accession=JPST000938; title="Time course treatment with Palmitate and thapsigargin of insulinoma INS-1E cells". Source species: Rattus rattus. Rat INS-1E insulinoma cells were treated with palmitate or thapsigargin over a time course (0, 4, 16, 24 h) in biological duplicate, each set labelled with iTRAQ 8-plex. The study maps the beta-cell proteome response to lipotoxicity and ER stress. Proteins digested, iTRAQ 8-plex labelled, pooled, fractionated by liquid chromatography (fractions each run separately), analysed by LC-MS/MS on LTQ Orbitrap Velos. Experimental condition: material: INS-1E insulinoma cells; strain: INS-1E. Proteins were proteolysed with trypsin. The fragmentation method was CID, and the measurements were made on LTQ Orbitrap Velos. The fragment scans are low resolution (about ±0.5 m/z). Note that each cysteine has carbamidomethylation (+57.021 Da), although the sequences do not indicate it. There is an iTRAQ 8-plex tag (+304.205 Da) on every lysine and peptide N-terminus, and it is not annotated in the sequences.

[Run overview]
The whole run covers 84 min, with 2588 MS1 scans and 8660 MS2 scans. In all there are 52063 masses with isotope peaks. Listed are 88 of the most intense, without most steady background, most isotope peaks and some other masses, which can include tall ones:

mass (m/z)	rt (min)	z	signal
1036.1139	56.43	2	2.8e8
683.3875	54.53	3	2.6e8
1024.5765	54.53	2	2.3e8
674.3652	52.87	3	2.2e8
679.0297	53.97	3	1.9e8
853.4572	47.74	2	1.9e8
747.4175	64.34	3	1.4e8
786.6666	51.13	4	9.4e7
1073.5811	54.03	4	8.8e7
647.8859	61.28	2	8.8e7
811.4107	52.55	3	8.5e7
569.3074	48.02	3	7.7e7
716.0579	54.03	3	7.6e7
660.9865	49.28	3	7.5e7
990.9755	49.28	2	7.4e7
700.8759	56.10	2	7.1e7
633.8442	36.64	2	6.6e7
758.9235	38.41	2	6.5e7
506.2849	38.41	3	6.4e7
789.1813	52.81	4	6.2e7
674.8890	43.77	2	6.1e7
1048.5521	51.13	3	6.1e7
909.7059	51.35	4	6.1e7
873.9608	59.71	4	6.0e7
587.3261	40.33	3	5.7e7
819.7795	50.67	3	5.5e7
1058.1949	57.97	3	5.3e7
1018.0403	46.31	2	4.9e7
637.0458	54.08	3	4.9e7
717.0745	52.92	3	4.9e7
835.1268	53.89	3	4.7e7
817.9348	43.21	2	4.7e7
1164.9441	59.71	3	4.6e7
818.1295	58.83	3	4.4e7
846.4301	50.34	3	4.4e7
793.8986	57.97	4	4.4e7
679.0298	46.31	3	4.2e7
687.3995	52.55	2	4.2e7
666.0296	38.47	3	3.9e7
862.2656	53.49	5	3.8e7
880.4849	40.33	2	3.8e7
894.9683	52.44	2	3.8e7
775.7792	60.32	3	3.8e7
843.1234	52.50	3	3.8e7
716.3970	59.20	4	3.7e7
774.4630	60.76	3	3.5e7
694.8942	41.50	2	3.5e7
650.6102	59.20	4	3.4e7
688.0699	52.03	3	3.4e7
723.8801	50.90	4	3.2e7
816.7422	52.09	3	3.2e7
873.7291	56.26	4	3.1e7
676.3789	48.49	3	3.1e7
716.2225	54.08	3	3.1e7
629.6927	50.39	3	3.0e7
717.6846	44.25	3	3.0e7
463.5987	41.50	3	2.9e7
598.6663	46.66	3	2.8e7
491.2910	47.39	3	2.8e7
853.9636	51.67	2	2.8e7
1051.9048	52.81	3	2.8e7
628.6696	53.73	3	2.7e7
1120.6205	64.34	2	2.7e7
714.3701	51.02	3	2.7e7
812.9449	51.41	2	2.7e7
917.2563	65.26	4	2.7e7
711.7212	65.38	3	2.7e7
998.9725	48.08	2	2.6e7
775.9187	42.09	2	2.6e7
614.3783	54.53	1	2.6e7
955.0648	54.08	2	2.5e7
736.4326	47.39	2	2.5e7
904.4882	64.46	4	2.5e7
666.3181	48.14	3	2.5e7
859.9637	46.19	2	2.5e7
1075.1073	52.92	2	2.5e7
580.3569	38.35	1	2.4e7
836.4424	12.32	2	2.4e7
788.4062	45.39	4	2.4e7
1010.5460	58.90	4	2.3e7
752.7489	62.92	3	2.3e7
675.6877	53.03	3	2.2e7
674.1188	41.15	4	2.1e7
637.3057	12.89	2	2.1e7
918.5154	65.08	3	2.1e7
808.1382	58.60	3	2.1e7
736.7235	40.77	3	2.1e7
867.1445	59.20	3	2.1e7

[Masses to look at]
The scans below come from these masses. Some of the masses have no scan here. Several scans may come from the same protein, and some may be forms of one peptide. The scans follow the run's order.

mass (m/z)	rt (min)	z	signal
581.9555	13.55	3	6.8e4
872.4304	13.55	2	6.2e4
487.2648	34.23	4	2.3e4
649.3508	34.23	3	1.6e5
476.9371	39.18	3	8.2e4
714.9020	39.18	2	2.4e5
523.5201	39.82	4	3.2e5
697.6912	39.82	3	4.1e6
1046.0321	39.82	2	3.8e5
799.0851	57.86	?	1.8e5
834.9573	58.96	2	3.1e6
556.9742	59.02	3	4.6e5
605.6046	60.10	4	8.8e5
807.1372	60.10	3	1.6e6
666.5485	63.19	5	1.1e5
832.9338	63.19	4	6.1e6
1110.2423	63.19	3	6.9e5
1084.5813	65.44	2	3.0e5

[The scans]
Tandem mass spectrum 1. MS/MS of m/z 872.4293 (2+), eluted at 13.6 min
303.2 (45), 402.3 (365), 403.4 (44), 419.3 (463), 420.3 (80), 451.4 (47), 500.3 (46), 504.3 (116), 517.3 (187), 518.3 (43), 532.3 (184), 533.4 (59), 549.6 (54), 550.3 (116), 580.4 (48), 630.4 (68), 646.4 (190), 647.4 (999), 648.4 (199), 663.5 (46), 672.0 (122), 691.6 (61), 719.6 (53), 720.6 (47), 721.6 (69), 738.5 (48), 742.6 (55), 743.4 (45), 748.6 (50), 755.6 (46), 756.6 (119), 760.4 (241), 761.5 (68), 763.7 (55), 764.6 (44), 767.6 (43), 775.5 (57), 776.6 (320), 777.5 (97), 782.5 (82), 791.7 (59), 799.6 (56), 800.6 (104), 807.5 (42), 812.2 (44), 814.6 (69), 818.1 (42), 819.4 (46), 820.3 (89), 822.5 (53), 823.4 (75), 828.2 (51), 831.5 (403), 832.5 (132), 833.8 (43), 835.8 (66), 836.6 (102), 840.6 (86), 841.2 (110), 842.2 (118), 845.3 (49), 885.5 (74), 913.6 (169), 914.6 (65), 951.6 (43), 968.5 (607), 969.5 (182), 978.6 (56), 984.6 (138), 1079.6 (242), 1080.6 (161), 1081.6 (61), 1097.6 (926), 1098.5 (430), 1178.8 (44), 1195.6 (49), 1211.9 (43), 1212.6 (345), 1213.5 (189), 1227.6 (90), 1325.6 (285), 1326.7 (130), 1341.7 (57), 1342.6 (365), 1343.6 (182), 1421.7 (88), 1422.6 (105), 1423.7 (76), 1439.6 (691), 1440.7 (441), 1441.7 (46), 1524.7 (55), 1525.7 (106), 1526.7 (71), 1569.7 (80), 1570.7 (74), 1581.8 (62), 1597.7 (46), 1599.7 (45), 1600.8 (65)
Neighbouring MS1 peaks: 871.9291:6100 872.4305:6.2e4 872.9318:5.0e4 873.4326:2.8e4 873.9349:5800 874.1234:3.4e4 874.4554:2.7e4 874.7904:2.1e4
Ions assigned: 419.3 -> b1, 420.3 -> b1+i, 500.3 -> y4-H2O, 504.3 -> a2, 518.3 -> y4, 532.3 -> b2, 533.4 -> b2+i, 647.4 -> b3 or y5, 663.5 -> y11(2+), 775.5 -> b4, 969.5 -> y8, 1079.6 -> b7-H2O or y9-H2O, 1097.6 -> y9, 1098.5 -> y9+i, 1195.6 -> y10-NH3, 1212.6 -> y10, 1213.5 -> y10+i, 1325.6 -> y11, 1326.7 -> y11+i, 1341.7 -> b9, 1569.7 -> b11, 1570.7 -> b11+i
What it could be:
* NIDQHANEDVER (99%)

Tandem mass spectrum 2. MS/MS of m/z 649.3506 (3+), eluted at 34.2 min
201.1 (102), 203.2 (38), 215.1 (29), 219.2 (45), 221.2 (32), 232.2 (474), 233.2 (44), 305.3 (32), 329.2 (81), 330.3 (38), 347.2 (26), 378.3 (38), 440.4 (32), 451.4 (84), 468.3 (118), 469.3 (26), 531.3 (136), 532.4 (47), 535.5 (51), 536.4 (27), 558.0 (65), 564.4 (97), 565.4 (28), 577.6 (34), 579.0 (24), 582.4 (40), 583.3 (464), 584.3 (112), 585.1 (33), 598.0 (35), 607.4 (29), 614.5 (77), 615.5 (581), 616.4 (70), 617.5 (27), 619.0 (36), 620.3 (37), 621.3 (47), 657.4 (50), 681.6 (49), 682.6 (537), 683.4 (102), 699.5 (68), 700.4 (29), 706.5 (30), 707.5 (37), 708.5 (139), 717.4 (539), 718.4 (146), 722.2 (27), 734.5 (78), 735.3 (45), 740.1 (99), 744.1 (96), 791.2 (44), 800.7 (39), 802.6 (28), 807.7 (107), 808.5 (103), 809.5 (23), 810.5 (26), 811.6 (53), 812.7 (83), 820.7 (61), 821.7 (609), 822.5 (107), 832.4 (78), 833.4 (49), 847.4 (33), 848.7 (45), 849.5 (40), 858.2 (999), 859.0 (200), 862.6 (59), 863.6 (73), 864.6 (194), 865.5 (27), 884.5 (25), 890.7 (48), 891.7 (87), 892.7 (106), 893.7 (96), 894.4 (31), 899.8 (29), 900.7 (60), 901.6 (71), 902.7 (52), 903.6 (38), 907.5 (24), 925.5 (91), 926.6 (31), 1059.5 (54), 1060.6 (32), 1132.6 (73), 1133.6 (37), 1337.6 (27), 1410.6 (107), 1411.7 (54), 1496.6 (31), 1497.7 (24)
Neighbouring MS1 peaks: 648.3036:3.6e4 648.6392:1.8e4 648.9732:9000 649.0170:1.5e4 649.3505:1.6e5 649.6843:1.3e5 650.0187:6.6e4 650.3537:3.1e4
Ions assigned: 215.1 -> y2-NH3, 232.2 -> y2, 329.2 -> y3-H2O, 347.2 -> y3, 440.4 -> a1, 468.3 -> b1, 469.3 -> b1+i, 531.3 -> y5, 532.4 -> y5+i, 583.3 -> b2, 584.3 -> b2+i, 615.5 -> b5(2+), 682.6 -> y10(2+), 708.5 -> b7(2+), 717.4 -> y7, 718.4 -> y7+i, 740.1 -> y11(2+), 744.1 -> b8(2+), 800.7 -> b9(2+), 832.4 -> y8, 833.4 -> y8+i, 858.2 -> b10(2+)
What it could be:
* YDVKDGEAIDGR (99%)

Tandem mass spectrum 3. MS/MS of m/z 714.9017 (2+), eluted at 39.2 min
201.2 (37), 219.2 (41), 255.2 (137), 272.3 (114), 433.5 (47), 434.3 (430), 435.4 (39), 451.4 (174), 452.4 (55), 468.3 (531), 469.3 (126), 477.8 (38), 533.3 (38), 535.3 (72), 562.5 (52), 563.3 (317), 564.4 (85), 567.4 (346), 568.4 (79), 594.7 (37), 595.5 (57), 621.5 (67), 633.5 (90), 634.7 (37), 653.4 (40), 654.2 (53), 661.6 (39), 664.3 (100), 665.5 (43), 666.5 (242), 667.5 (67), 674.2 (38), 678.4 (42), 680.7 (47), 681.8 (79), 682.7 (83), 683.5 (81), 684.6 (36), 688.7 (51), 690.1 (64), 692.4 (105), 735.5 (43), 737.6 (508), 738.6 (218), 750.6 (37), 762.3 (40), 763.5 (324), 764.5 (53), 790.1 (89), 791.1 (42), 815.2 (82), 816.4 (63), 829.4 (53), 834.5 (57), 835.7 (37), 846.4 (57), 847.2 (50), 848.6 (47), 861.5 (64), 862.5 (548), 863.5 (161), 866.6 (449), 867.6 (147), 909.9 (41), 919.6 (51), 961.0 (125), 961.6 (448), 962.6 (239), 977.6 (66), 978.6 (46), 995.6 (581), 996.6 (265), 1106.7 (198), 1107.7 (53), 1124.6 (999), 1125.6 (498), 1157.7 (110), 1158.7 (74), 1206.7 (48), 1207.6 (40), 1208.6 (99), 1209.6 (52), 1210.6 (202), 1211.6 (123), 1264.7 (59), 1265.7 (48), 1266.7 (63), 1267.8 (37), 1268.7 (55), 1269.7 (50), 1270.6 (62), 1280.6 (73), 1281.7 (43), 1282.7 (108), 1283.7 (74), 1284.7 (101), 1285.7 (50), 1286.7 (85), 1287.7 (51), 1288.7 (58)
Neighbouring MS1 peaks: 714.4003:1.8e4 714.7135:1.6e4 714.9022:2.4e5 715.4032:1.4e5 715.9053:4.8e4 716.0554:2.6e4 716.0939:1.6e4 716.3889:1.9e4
Ions assigned: 255.2 -> y2-NH3, 272.3 -> y2, 434.3 -> b1, 435.4 -> b1+i, 451.4 -> y4-NH3, 452.4 -> y4-NH3+i, 468.3 -> y4, 469.3 -> y4+i, 535.3 -> a2, 563.3 -> b2, 564.4 -> b2+i, 567.4 -> y5, 568.4 -> y5+i, 664.3 -> a3, 666.5 -> y6, 667.5 -> y6+i, 692.4 -> b3, 735.5 -> a4, 737.6 -> y7, 738.6 -> y7+i, 763.5 -> b4, 764.5 -> b4+i, 834.5 -> a5, 848.6 -> y8-H2O, 862.5 -> b5, 863.5 -> b5+i, 866.6 -> y8, 867.6 -> y8+i, 961.6 -> b6, 962.6 -> b6+i, 977.6 -> y9-H2O, 995.6 -> y9, 996.6 -> y9+i, 1157.7 -> b8, 1158.7 -> b8+i
What it could be:
* EEEAVVPVPR (99%)

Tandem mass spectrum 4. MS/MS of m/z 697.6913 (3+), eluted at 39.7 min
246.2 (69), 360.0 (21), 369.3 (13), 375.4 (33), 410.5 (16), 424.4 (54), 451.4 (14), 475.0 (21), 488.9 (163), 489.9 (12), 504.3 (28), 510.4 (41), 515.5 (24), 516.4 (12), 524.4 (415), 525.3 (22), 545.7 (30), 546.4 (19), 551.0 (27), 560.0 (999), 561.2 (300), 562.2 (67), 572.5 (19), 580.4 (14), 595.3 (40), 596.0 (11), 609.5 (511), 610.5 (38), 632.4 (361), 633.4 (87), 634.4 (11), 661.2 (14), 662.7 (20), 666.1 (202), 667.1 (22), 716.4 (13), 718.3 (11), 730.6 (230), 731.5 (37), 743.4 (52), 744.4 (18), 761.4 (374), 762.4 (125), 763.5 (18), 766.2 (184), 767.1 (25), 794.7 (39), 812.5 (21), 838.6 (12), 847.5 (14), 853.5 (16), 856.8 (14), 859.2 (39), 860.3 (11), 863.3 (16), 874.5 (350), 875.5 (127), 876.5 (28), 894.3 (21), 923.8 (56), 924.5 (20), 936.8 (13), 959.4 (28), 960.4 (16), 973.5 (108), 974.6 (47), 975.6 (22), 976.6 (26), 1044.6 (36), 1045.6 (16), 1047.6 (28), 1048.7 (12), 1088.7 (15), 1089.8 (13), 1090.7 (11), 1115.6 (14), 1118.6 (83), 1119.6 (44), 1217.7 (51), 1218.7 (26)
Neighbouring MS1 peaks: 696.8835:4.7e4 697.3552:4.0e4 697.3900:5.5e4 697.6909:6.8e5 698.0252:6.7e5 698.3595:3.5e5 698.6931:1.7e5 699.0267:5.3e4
Ions assigned: 246.2 -> y2, 424.4 -> b4(2+), 488.9 -> b5(2+), 504.3 -> y4, 524.4 -> b6(2+), 560.0 -> b7(2+), 561.2 -> y5, 562.2 -> y5+i, 609.5 -> b8(2+), 632.4 -> y6, 633.4 -> y6+i, 666.1 -> b9(2+), 730.6 -> b10(2+), 761.4 -> y7, 762.4 -> y7+i, 766.2 -> b11(2+), 794.7 -> b12(2+), 859.2 -> b13(2+), 874.5 -> y8, 875.5 -> y8+i, 973.5 -> y9, 974.6 -> y9+i, 976.6 -> b5, 1044.6 -> y10, 1045.6 -> y10+i, 1047.6 -> b6, 1048.7 -> b6+i, 1115.6 -> y11, 1118.6 -> b7, 1119.6 -> b7+i, 1217.7 -> b8, 1218.7 -> b8+i
What it could be:
* RQEEEAAVLEAGEEAR (99%)

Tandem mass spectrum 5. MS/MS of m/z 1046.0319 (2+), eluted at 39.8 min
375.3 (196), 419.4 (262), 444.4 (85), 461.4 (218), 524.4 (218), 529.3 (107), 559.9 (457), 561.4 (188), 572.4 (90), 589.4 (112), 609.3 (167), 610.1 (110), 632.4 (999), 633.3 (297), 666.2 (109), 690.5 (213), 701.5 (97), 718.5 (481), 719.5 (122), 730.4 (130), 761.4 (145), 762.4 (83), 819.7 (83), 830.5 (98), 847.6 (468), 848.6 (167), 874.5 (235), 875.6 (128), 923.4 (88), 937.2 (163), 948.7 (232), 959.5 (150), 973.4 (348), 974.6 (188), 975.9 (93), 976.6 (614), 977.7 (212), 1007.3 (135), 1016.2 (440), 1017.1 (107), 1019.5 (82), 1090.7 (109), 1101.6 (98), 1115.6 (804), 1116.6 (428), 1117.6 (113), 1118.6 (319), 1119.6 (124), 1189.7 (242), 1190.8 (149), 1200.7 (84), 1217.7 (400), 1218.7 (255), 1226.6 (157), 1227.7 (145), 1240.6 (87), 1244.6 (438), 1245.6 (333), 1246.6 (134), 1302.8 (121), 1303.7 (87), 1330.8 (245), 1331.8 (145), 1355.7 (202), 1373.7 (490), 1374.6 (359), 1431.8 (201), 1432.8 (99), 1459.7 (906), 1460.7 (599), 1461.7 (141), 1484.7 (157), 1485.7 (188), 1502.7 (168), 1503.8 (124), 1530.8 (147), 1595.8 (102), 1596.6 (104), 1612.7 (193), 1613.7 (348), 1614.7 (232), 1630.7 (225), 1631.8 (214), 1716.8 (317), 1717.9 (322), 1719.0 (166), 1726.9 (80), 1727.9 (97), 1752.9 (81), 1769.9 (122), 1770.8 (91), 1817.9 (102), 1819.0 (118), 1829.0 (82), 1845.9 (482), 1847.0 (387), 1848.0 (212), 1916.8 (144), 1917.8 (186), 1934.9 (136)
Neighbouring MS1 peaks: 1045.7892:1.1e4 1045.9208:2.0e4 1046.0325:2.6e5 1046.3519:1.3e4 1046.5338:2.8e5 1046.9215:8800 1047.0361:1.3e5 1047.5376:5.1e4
The same neutral mass as scan 4, at another charge and at about the same time. The peaks in common include that scan's b5, b7, b8, y6, y7, y8, y9 and y11.
Ions assigned: 375.3 -> y3, 461.4 -> b1, 561.4 -> a2 or y5, 572.4 -> b2-NH3, 589.4 -> b2, 632.4 -> y6, 633.3 -> y6+i, 690.5 -> a3, 701.5 -> b3-NH3, 718.5 -> b3, 719.5 -> b3+i, 761.4 -> y7, 762.4 -> y7+i, 830.5 -> b4-NH3, 847.6 -> b4, 848.6 -> b4+i, 874.5 -> y8, 875.6 -> y8+i, 959.5 -> b5-NH3, 973.4 -> y9, 976.6 -> b5, 977.7 -> b5+i, 1019.5 -> a6, 1090.7 -> a7, 1101.6 -> b7-NH3, 1115.6 -> y11, 1116.6 -> y11+i, 1118.6 -> b7, 1119.6 -> b7+i, 1189.7 -> a8, 1200.7 -> b8-NH3, 1217.7 -> b8, 1218.7 -> b8+i, 1226.6 -> y12-H2O, 1227.7 -> y12-H2O+i, 1244.6 -> y12, 1245.6 -> y12+i, 1302.8 -> a9, 1330.8 -> b9, 1331.8 -> b9+i, 1355.7 -> y13-H2O, 1373.7 -> y13, 1374.6 -> y13+i, 1431.8 -> a10, 1459.7 -> b10, 1460.7 -> b10+i, 1484.7 -> y14-H2O, 1485.7 -> y14-NH3, 1502.7 -> y14, 1503.8 -> y14+i, 1530.8 -> b11, 1612.7 -> y15-H2O, 1630.7 -> y15, 1631.8 -> y15+i, 1716.8 -> b13, 1717.9 -> b13+i, 1817.9 -> a14, 1845.9 -> b14, 1847.0 -> b14+i, 1916.8 -> b15, 1917.8 -> b15+i
What it could be:
* RQEEEAAVLEAGEEAR (99%)

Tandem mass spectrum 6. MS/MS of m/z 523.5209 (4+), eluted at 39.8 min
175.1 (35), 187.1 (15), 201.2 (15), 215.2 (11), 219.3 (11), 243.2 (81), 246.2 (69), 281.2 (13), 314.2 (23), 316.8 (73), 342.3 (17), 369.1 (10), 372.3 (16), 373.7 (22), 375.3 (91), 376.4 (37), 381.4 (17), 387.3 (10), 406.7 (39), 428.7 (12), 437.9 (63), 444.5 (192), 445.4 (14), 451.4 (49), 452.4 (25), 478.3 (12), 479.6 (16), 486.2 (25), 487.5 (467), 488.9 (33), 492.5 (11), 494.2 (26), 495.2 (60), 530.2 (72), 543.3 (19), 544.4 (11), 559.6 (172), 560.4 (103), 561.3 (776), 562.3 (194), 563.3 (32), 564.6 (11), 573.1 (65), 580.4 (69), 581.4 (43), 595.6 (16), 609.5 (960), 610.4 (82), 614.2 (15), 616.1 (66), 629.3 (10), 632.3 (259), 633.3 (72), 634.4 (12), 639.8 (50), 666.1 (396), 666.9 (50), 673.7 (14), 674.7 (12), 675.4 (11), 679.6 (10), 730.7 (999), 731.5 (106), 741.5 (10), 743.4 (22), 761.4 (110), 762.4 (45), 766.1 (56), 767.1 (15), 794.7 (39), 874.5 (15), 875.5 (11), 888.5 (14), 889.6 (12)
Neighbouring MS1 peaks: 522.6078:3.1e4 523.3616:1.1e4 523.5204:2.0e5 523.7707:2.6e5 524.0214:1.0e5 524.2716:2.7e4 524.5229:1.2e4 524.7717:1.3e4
The same neutral mass as scan 4, at another charge and at about the same time. Shared peaks include that scan's b8(2+), b9(2+), b10(2+), b11(2+), y2, y5, y6 and y7.
Ions assigned: 175.1 -> y1, 246.2 -> y2, 316.8 -> y6(2+), 375.3 -> y3, 437.9 -> y8(2+), 486.2 -> y4-H2O, 487.5 -> y9(2+), 488.9 -> b5(2+), 559.6 -> b7(2+), 561.3 -> y5, 562.3 -> y5+i, 609.5 -> b8(2+), 632.3 -> y6, 633.3 -> y6+i, 666.1 -> b9(2+), 730.7 -> b10(2+), 761.4 -> y7, 762.4 -> y7+i, 766.1 -> b11(2+)
What it could be:
* RQEEEAAVLEAGEEAR (99%)

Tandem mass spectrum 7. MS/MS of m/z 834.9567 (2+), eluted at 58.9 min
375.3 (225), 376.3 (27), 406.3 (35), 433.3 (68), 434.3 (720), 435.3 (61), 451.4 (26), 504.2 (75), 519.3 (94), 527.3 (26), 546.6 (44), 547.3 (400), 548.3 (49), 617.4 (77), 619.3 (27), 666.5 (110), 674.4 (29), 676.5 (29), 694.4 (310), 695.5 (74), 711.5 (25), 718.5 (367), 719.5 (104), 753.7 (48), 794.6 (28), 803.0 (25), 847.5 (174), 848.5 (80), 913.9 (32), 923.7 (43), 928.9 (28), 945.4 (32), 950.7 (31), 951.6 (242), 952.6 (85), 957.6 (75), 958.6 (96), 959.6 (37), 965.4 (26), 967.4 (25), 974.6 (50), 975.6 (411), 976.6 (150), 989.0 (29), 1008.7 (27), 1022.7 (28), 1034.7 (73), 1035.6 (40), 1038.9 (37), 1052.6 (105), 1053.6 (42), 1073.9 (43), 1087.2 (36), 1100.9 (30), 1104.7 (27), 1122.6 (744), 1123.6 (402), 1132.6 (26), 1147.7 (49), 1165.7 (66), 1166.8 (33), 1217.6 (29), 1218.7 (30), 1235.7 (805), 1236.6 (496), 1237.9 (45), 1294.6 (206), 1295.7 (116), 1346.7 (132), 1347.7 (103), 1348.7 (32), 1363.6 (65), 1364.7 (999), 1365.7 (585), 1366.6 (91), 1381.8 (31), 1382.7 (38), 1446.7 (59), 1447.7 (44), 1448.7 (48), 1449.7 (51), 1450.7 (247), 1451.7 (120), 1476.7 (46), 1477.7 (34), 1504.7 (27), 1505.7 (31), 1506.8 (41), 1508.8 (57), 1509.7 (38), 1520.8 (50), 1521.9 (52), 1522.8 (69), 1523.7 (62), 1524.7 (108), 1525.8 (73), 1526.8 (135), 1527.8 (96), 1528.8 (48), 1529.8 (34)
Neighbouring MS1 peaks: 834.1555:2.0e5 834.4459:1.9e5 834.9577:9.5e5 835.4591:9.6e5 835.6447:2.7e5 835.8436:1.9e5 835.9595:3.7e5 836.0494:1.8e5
Ions assigned: 375.3 -> y3, 376.3 -> y3+i, 406.3 -> a1, 434.3 -> b1, 435.3 -> b1+i, 519.3 -> a2, 547.3 -> b2, 548.3 -> b2+i, 617.4 -> y5, 666.5 -> a3, 676.5 -> b3-H2O, 694.4 -> b3, 695.5 -> b3+i, 718.5 -> y6, 719.5 -> y6+i, 794.6 -> a4, 847.5 -> y7, 848.5 -> y7+i, 951.6 -> b5, 952.6 -> b5+i, 957.6 -> y8-H2O, 958.6 -> y8-NH3, 959.6 -> y8-NH3+i, 975.6 -> y8, 976.6 -> y8+i, 1034.7 -> b6-H2O, 1052.6 -> b6, 1053.6 -> b6+i, 1122.6 -> y9, 1123.6 -> y9+i, 1147.7 -> b7-H2O, 1165.7 -> b7, 1166.8 -> b7+i, 1217.6 -> y10-H2O, 1218.7 -> y10-NH3, 1235.7 -> y10, 1236.6 -> y10+i, 1294.6 -> b8, 1295.7 -> b8+i, 1381.8 -> b9, 1476.7 -> b10-H2O, 1477.7 -> b10-H2O+i
What it could be:
* ELFQETLESLR (99%)

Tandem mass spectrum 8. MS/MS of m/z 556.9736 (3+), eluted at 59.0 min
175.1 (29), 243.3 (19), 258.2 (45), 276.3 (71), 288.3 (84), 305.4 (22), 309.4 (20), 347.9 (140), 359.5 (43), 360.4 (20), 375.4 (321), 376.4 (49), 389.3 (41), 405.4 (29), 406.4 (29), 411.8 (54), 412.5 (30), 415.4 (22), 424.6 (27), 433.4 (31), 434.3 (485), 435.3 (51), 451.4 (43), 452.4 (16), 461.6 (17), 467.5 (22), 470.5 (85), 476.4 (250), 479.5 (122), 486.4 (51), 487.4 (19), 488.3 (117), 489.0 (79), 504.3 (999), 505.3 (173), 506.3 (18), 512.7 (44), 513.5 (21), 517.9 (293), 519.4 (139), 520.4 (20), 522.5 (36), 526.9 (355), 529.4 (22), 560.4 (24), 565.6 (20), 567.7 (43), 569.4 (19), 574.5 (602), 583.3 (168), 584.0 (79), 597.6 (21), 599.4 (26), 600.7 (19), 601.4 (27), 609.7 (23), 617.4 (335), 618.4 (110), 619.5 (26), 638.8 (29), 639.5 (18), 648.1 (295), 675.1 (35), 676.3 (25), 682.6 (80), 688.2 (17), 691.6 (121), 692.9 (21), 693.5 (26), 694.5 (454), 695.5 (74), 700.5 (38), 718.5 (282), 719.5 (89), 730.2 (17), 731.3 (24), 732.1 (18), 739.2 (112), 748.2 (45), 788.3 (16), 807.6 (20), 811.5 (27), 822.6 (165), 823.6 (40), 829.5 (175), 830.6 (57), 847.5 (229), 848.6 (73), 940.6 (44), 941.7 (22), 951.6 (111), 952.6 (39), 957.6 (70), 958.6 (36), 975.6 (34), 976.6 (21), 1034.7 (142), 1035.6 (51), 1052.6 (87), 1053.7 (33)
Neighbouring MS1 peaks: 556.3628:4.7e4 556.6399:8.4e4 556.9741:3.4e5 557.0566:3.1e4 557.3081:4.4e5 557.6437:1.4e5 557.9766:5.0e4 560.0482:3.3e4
The same neutral mass as scan 7, at another charge and at about the same time. The peaks in common include that scan's b3, b5, b6, y3, y5, y6, y7 and y8.
Ions assigned: 175.1 -> y1, 288.3 -> y2, 347.9 -> b3(2+), 375.4 -> y3, 376.4 -> y3+i, 406.4 -> a1, 434.3 -> b1, 435.3 -> b1+i, 476.4 -> b5(2+), 479.5 -> y8-H2O(2+), 488.3 -> y8(2+), 504.3 -> y4, 505.3 -> y4+i, 517.9 -> b6-H2O(2+), 519.4 -> a2, 526.9 -> b6(2+), 574.5 -> b7-H2O(2+), 583.3 -> b7(2+), 617.4 -> y5, 648.1 -> b8(2+), 682.6 -> b9-H2O(2+), 691.6 -> b9(2+), 694.5 -> b3, 695.5 -> b3+i, 718.5 -> y6, 719.5 -> y6+i, 739.2 -> b10-H2O(2+), 822.6 -> b4, 823.6 -> b4+i, 829.5 -> y7-H2O, 830.6 -> y7-H2O+i, 847.5 -> y7, 848.6 -> y7+i, 951.6 -> b5, 952.6 -> b5+i, 975.6 -> y8, 976.6 -> y8+i, 1034.7 -> b6-H2O, 1052.6 -> b6, 1053.7 -> b6+i
What it could be:
* ELFQETLESLR (99%)

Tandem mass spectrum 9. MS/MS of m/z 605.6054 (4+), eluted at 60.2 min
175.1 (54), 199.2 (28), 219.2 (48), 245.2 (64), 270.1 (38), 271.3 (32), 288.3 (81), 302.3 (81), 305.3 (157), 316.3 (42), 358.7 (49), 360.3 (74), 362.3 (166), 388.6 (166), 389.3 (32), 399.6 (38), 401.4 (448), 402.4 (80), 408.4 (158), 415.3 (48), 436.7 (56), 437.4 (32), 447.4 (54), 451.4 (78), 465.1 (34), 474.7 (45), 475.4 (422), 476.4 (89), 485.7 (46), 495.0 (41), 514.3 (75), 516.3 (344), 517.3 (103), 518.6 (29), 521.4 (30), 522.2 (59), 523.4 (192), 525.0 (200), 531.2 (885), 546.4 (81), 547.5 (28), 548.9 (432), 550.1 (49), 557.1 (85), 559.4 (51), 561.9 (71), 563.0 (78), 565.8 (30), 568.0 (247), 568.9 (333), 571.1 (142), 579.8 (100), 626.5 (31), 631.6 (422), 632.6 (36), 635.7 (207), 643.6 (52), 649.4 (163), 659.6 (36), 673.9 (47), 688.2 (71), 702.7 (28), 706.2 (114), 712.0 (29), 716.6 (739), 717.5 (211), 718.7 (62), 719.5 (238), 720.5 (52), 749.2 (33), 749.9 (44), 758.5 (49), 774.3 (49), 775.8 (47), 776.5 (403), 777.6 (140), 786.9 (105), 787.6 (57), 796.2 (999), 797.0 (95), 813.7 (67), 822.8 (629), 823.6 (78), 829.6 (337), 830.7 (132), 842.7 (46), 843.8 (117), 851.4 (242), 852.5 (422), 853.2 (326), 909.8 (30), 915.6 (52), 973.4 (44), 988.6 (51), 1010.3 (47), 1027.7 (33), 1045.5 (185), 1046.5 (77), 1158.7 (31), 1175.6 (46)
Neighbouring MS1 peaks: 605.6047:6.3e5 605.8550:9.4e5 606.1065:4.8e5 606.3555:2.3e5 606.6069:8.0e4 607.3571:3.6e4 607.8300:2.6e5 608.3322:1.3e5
Ions assigned: 288.3 -> y2, 302.3 -> y5(2+), 362.3 -> b1, 401.4 -> y3, 402.4 -> y3+i, 447.4 -> a2, 475.4 -> b2, 476.4 -> b2+i, 516.3 -> y4, 517.3 -> y4+i, 523.4 -> b8(2+), 548.9 -> y12(3+), 568.0 -> y13(3+), 571.1 -> b9-H2O(2+), 579.8 -> b9(2+), 631.6 -> y8(2+), 649.4 -> y15(3+), 688.2 -> y9(2+), 716.6 -> y6, 717.5 -> y6+i, 719.5 -> b4, 720.5 -> b4+i, 758.5 -> b5-H2O, 776.5 -> b5, 777.6 -> b5+i, 786.9 -> b10-H2O(2+), 796.2 -> b10(2+), 822.8 -> y12(2+), 829.6 -> y7, 830.7 -> y7+i, 843.8 -> b11-H2O(2+), 851.4 -> y13(2+), 852.5 -> b11(2+), 915.6 -> y14(2+), 988.6 -> b7, 1010.3 -> b14(2+), 1045.5 -> b8, 1046.5 -> b8+i, 1158.7 -> b9
What it could be:
* GIDEGPDGLKLISDIIR (99%)

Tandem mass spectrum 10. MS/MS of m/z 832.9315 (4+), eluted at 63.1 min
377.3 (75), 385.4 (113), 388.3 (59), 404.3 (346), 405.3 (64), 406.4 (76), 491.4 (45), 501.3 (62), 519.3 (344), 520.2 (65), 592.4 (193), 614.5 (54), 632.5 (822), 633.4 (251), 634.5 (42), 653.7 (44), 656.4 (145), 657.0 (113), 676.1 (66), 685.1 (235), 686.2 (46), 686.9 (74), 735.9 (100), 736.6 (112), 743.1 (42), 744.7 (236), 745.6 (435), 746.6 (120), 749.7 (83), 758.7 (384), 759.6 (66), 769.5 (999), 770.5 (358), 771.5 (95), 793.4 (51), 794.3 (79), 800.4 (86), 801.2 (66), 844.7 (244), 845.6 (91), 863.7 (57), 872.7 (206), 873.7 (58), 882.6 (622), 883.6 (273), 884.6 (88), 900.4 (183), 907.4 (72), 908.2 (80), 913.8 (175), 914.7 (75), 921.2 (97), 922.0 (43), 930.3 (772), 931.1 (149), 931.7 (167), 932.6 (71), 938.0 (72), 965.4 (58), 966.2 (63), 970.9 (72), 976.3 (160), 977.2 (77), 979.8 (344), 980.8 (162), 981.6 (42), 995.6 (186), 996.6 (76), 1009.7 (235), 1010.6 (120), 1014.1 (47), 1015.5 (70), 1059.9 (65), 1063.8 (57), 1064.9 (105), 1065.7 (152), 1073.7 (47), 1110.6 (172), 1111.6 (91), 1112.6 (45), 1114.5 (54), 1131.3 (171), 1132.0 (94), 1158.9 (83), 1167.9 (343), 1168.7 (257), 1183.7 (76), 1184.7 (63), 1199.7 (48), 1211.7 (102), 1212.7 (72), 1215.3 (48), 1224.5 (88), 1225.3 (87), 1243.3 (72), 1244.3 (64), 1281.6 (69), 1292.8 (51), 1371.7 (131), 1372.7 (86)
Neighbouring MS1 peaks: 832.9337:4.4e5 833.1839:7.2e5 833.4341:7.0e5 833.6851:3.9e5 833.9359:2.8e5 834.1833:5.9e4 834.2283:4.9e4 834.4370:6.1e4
Ions assigned: 385.4 -> y6(2+), 404.3 -> y3, 405.3 -> y3+i, 406.4 -> b1, 491.4 -> a2, 519.3 -> y4, 520.2 -> y4+i, 592.4 -> b8(2+), 632.5 -> b3 or y5, 656.4 -> b9(2+), 685.1 -> b10(2+), 735.9 -> y12(2+), 745.6 -> b4, 746.6 -> b4+i, 758.7 -> b11(2+), 769.5 -> y6, 770.5 -> y6+i, 793.4 -> y13(2+), 800.4 -> y20(3+), 844.7 -> b5, 845.6 -> b5+i, 872.7 -> b13(2+), 882.6 -> y7, 883.6 -> y7+i, 913.8 -> b6-H2O, 914.7 -> b6-H2O+i, 921.2 -> b14-H2O(2+), 930.3 -> b14(2+), 931.7 -> b6, 932.6 -> b6+i, 979.8 -> b15(2+), 995.6 -> y8, 996.6 -> y8+i, 1009.7 -> y17(2+), 1073.7 -> y18(2+), 1110.6 -> y9, 1111.6 -> y9+i, 1131.3 -> y19(2+), 1158.9 -> b18-H2O(2+), 1167.9 -> b18(2+), 1183.7 -> b8, 1184.7 -> b8+i, 1199.7 -> y20(2+), 1211.7 -> y10, 1212.7 -> y10+i, 1224.5 -> b19(2+), 1243.3 -> y21(2+), 1292.8 -> y22(2+), 1371.7 -> y11, 1372.7 -> y11+i
What it could be:
* TLLIVSHDQGFLDDVCTDIIHLDTQR (99%)

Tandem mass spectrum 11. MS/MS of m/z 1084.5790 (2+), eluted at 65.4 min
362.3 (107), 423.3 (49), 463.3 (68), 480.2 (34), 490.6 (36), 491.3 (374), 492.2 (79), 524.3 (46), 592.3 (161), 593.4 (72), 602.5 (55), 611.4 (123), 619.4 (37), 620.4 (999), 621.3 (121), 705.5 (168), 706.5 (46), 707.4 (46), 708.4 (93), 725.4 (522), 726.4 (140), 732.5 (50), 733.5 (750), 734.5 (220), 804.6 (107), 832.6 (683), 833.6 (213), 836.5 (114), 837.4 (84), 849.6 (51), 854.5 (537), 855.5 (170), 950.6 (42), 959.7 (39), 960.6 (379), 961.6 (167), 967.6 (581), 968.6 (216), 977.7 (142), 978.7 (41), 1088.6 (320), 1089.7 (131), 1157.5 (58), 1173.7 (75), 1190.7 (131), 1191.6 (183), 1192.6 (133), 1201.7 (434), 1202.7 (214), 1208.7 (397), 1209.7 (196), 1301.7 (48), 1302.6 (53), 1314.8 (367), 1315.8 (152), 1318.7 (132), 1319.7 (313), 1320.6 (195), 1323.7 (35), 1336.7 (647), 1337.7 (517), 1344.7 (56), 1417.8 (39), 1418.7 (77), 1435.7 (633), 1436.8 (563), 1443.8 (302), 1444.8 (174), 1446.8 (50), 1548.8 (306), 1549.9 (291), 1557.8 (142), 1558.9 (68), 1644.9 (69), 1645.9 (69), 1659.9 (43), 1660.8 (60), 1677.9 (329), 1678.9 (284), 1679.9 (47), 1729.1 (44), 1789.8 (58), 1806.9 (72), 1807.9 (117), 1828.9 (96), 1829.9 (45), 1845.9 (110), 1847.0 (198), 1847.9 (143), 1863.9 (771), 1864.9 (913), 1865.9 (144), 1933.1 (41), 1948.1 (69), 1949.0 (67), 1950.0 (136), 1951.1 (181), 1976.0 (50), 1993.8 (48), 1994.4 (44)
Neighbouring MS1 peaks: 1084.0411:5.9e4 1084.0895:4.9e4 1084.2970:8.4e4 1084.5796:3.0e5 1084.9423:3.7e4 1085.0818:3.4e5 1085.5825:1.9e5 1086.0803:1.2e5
Ions assigned: 362.3 -> b1, 423.3 -> y3, 463.3 -> a2, 491.3 -> b2, 492.2 -> b2+i, 524.3 -> y4, 592.3 -> a3, 611.4 -> y5, 620.4 -> b3, 621.3 -> b3+i, 705.5 -> a4, 707.4 -> y6-H2O, 708.4 -> y6-NH3, 725.4 -> y6, 726.4 -> y6+i, 733.5 -> b4, 734.5 -> b4+i, 804.6 -> a5, 832.6 -> b5, 833.6 -> b5+i, 836.5 -> y7-H2O, 854.5 -> y7, 855.5 -> y7+i, 950.6 -> y8-NH3, 960.6 -> b6, 961.6 -> b6+i, 967.6 -> y8, 968.6 -> y8+i, 1088.6 -> b7, 1089.7 -> b7+i, 1173.7 -> a8, 1190.7 -> y10-H2O, 1191.6 -> y10-NH3, 1192.6 -> y10-NH3+i, 1201.7 -> b8, 1202.7 -> b8+i, 1208.7 -> y10, 1209.7 -> y10+i, 1314.8 -> b9, 1315.8 -> b9+i, 1318.7 -> y11-H2O, 1319.7 -> y11-NH3, 1320.6 -> y11-NH3+i, 1336.7 -> y11, 1337.7 -> y11+i, 1417.8 -> y12-H2O, 1418.7 -> y12-NH3, 1435.7 -> y12, 1436.8 -> y12+i, 1443.8 -> b10, 1444.8 -> b10+i, 1548.8 -> y13, 1549.9 -> y13+i, 1557.8 -> b11, 1558.9 -> b11+i, 1644.9 -> b12, 1645.9 -> b12+i, 1659.9 -> y14-H2O, 1660.8 -> y14-NH3, 1677.9 -> y14, 1678.9 -> y14+i, 1789.8 -> y15-NH3, 1806.9 -> y15, 1847.0 -> b14, 1847.9 -> b14+i, 1976.0 -> b15-H2O
What it could be:
* GEEIVQQLIENSTTFR (99%)

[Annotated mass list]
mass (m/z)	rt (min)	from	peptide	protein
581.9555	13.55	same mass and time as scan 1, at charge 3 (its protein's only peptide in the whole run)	NIDQHANEDVER	Rab10 (rests on one peptide)
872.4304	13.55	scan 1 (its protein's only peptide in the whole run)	NIDQHANEDVER	Rab10 (rests on one peptide)
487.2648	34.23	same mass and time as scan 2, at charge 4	YDVKDGEAIDGR	Iqgap2
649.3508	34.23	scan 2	YDVKDGEAIDGR	Iqgap2
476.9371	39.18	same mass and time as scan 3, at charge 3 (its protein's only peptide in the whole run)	EEEAVVPVPR	Nup214 (rests on one peptide)
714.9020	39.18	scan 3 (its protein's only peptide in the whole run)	EEEAVVPVPR	Nup214 (rests on one peptide)
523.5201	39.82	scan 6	RQEEEAAVLEAGEEAR	Myh14
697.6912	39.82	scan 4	RQEEEAAVLEAGEEAR	Myh14
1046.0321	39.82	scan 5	RQEEEAAVLEAGEEAR	Myh14
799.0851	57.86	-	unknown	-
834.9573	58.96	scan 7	ELFQETLESLR	Myh14
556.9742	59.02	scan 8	ELFQETLESLR	Myh14
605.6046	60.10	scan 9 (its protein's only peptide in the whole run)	GIDEGPDGLKLISDIIR	Gpd1l (rests on one peptide)
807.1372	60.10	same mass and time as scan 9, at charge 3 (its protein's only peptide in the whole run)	GIDEGPDGLKLISDIIR	Gpd1l (rests on one peptide)
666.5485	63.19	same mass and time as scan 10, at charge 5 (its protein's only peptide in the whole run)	TLLIVSHDQGFLDDVCTDIIHLDTQR	Abcf1 (rests on one peptide)
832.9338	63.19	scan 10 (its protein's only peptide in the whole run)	TLLIVSHDQGFLDDVCTDIIHLDTQR	Abcf1 (rests on one peptide)
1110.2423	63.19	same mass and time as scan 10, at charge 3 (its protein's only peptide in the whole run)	TLLIVSHDQGFLDDVCTDIIHLDTQR	Abcf1 (rests on one peptide)
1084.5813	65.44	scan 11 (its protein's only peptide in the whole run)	GEEIVQQLIENSTTFR	Trmt6 (rests on one peptide)

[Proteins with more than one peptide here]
- Scans 4, 5, 6, 7 and 8: 2 peptides of Myosin heavy chain 14 (Myh14, A0A8I6A9A3, Rattus norvegicus). These scans cover residues 347-357 and 1441-1456 of its 2041 residues.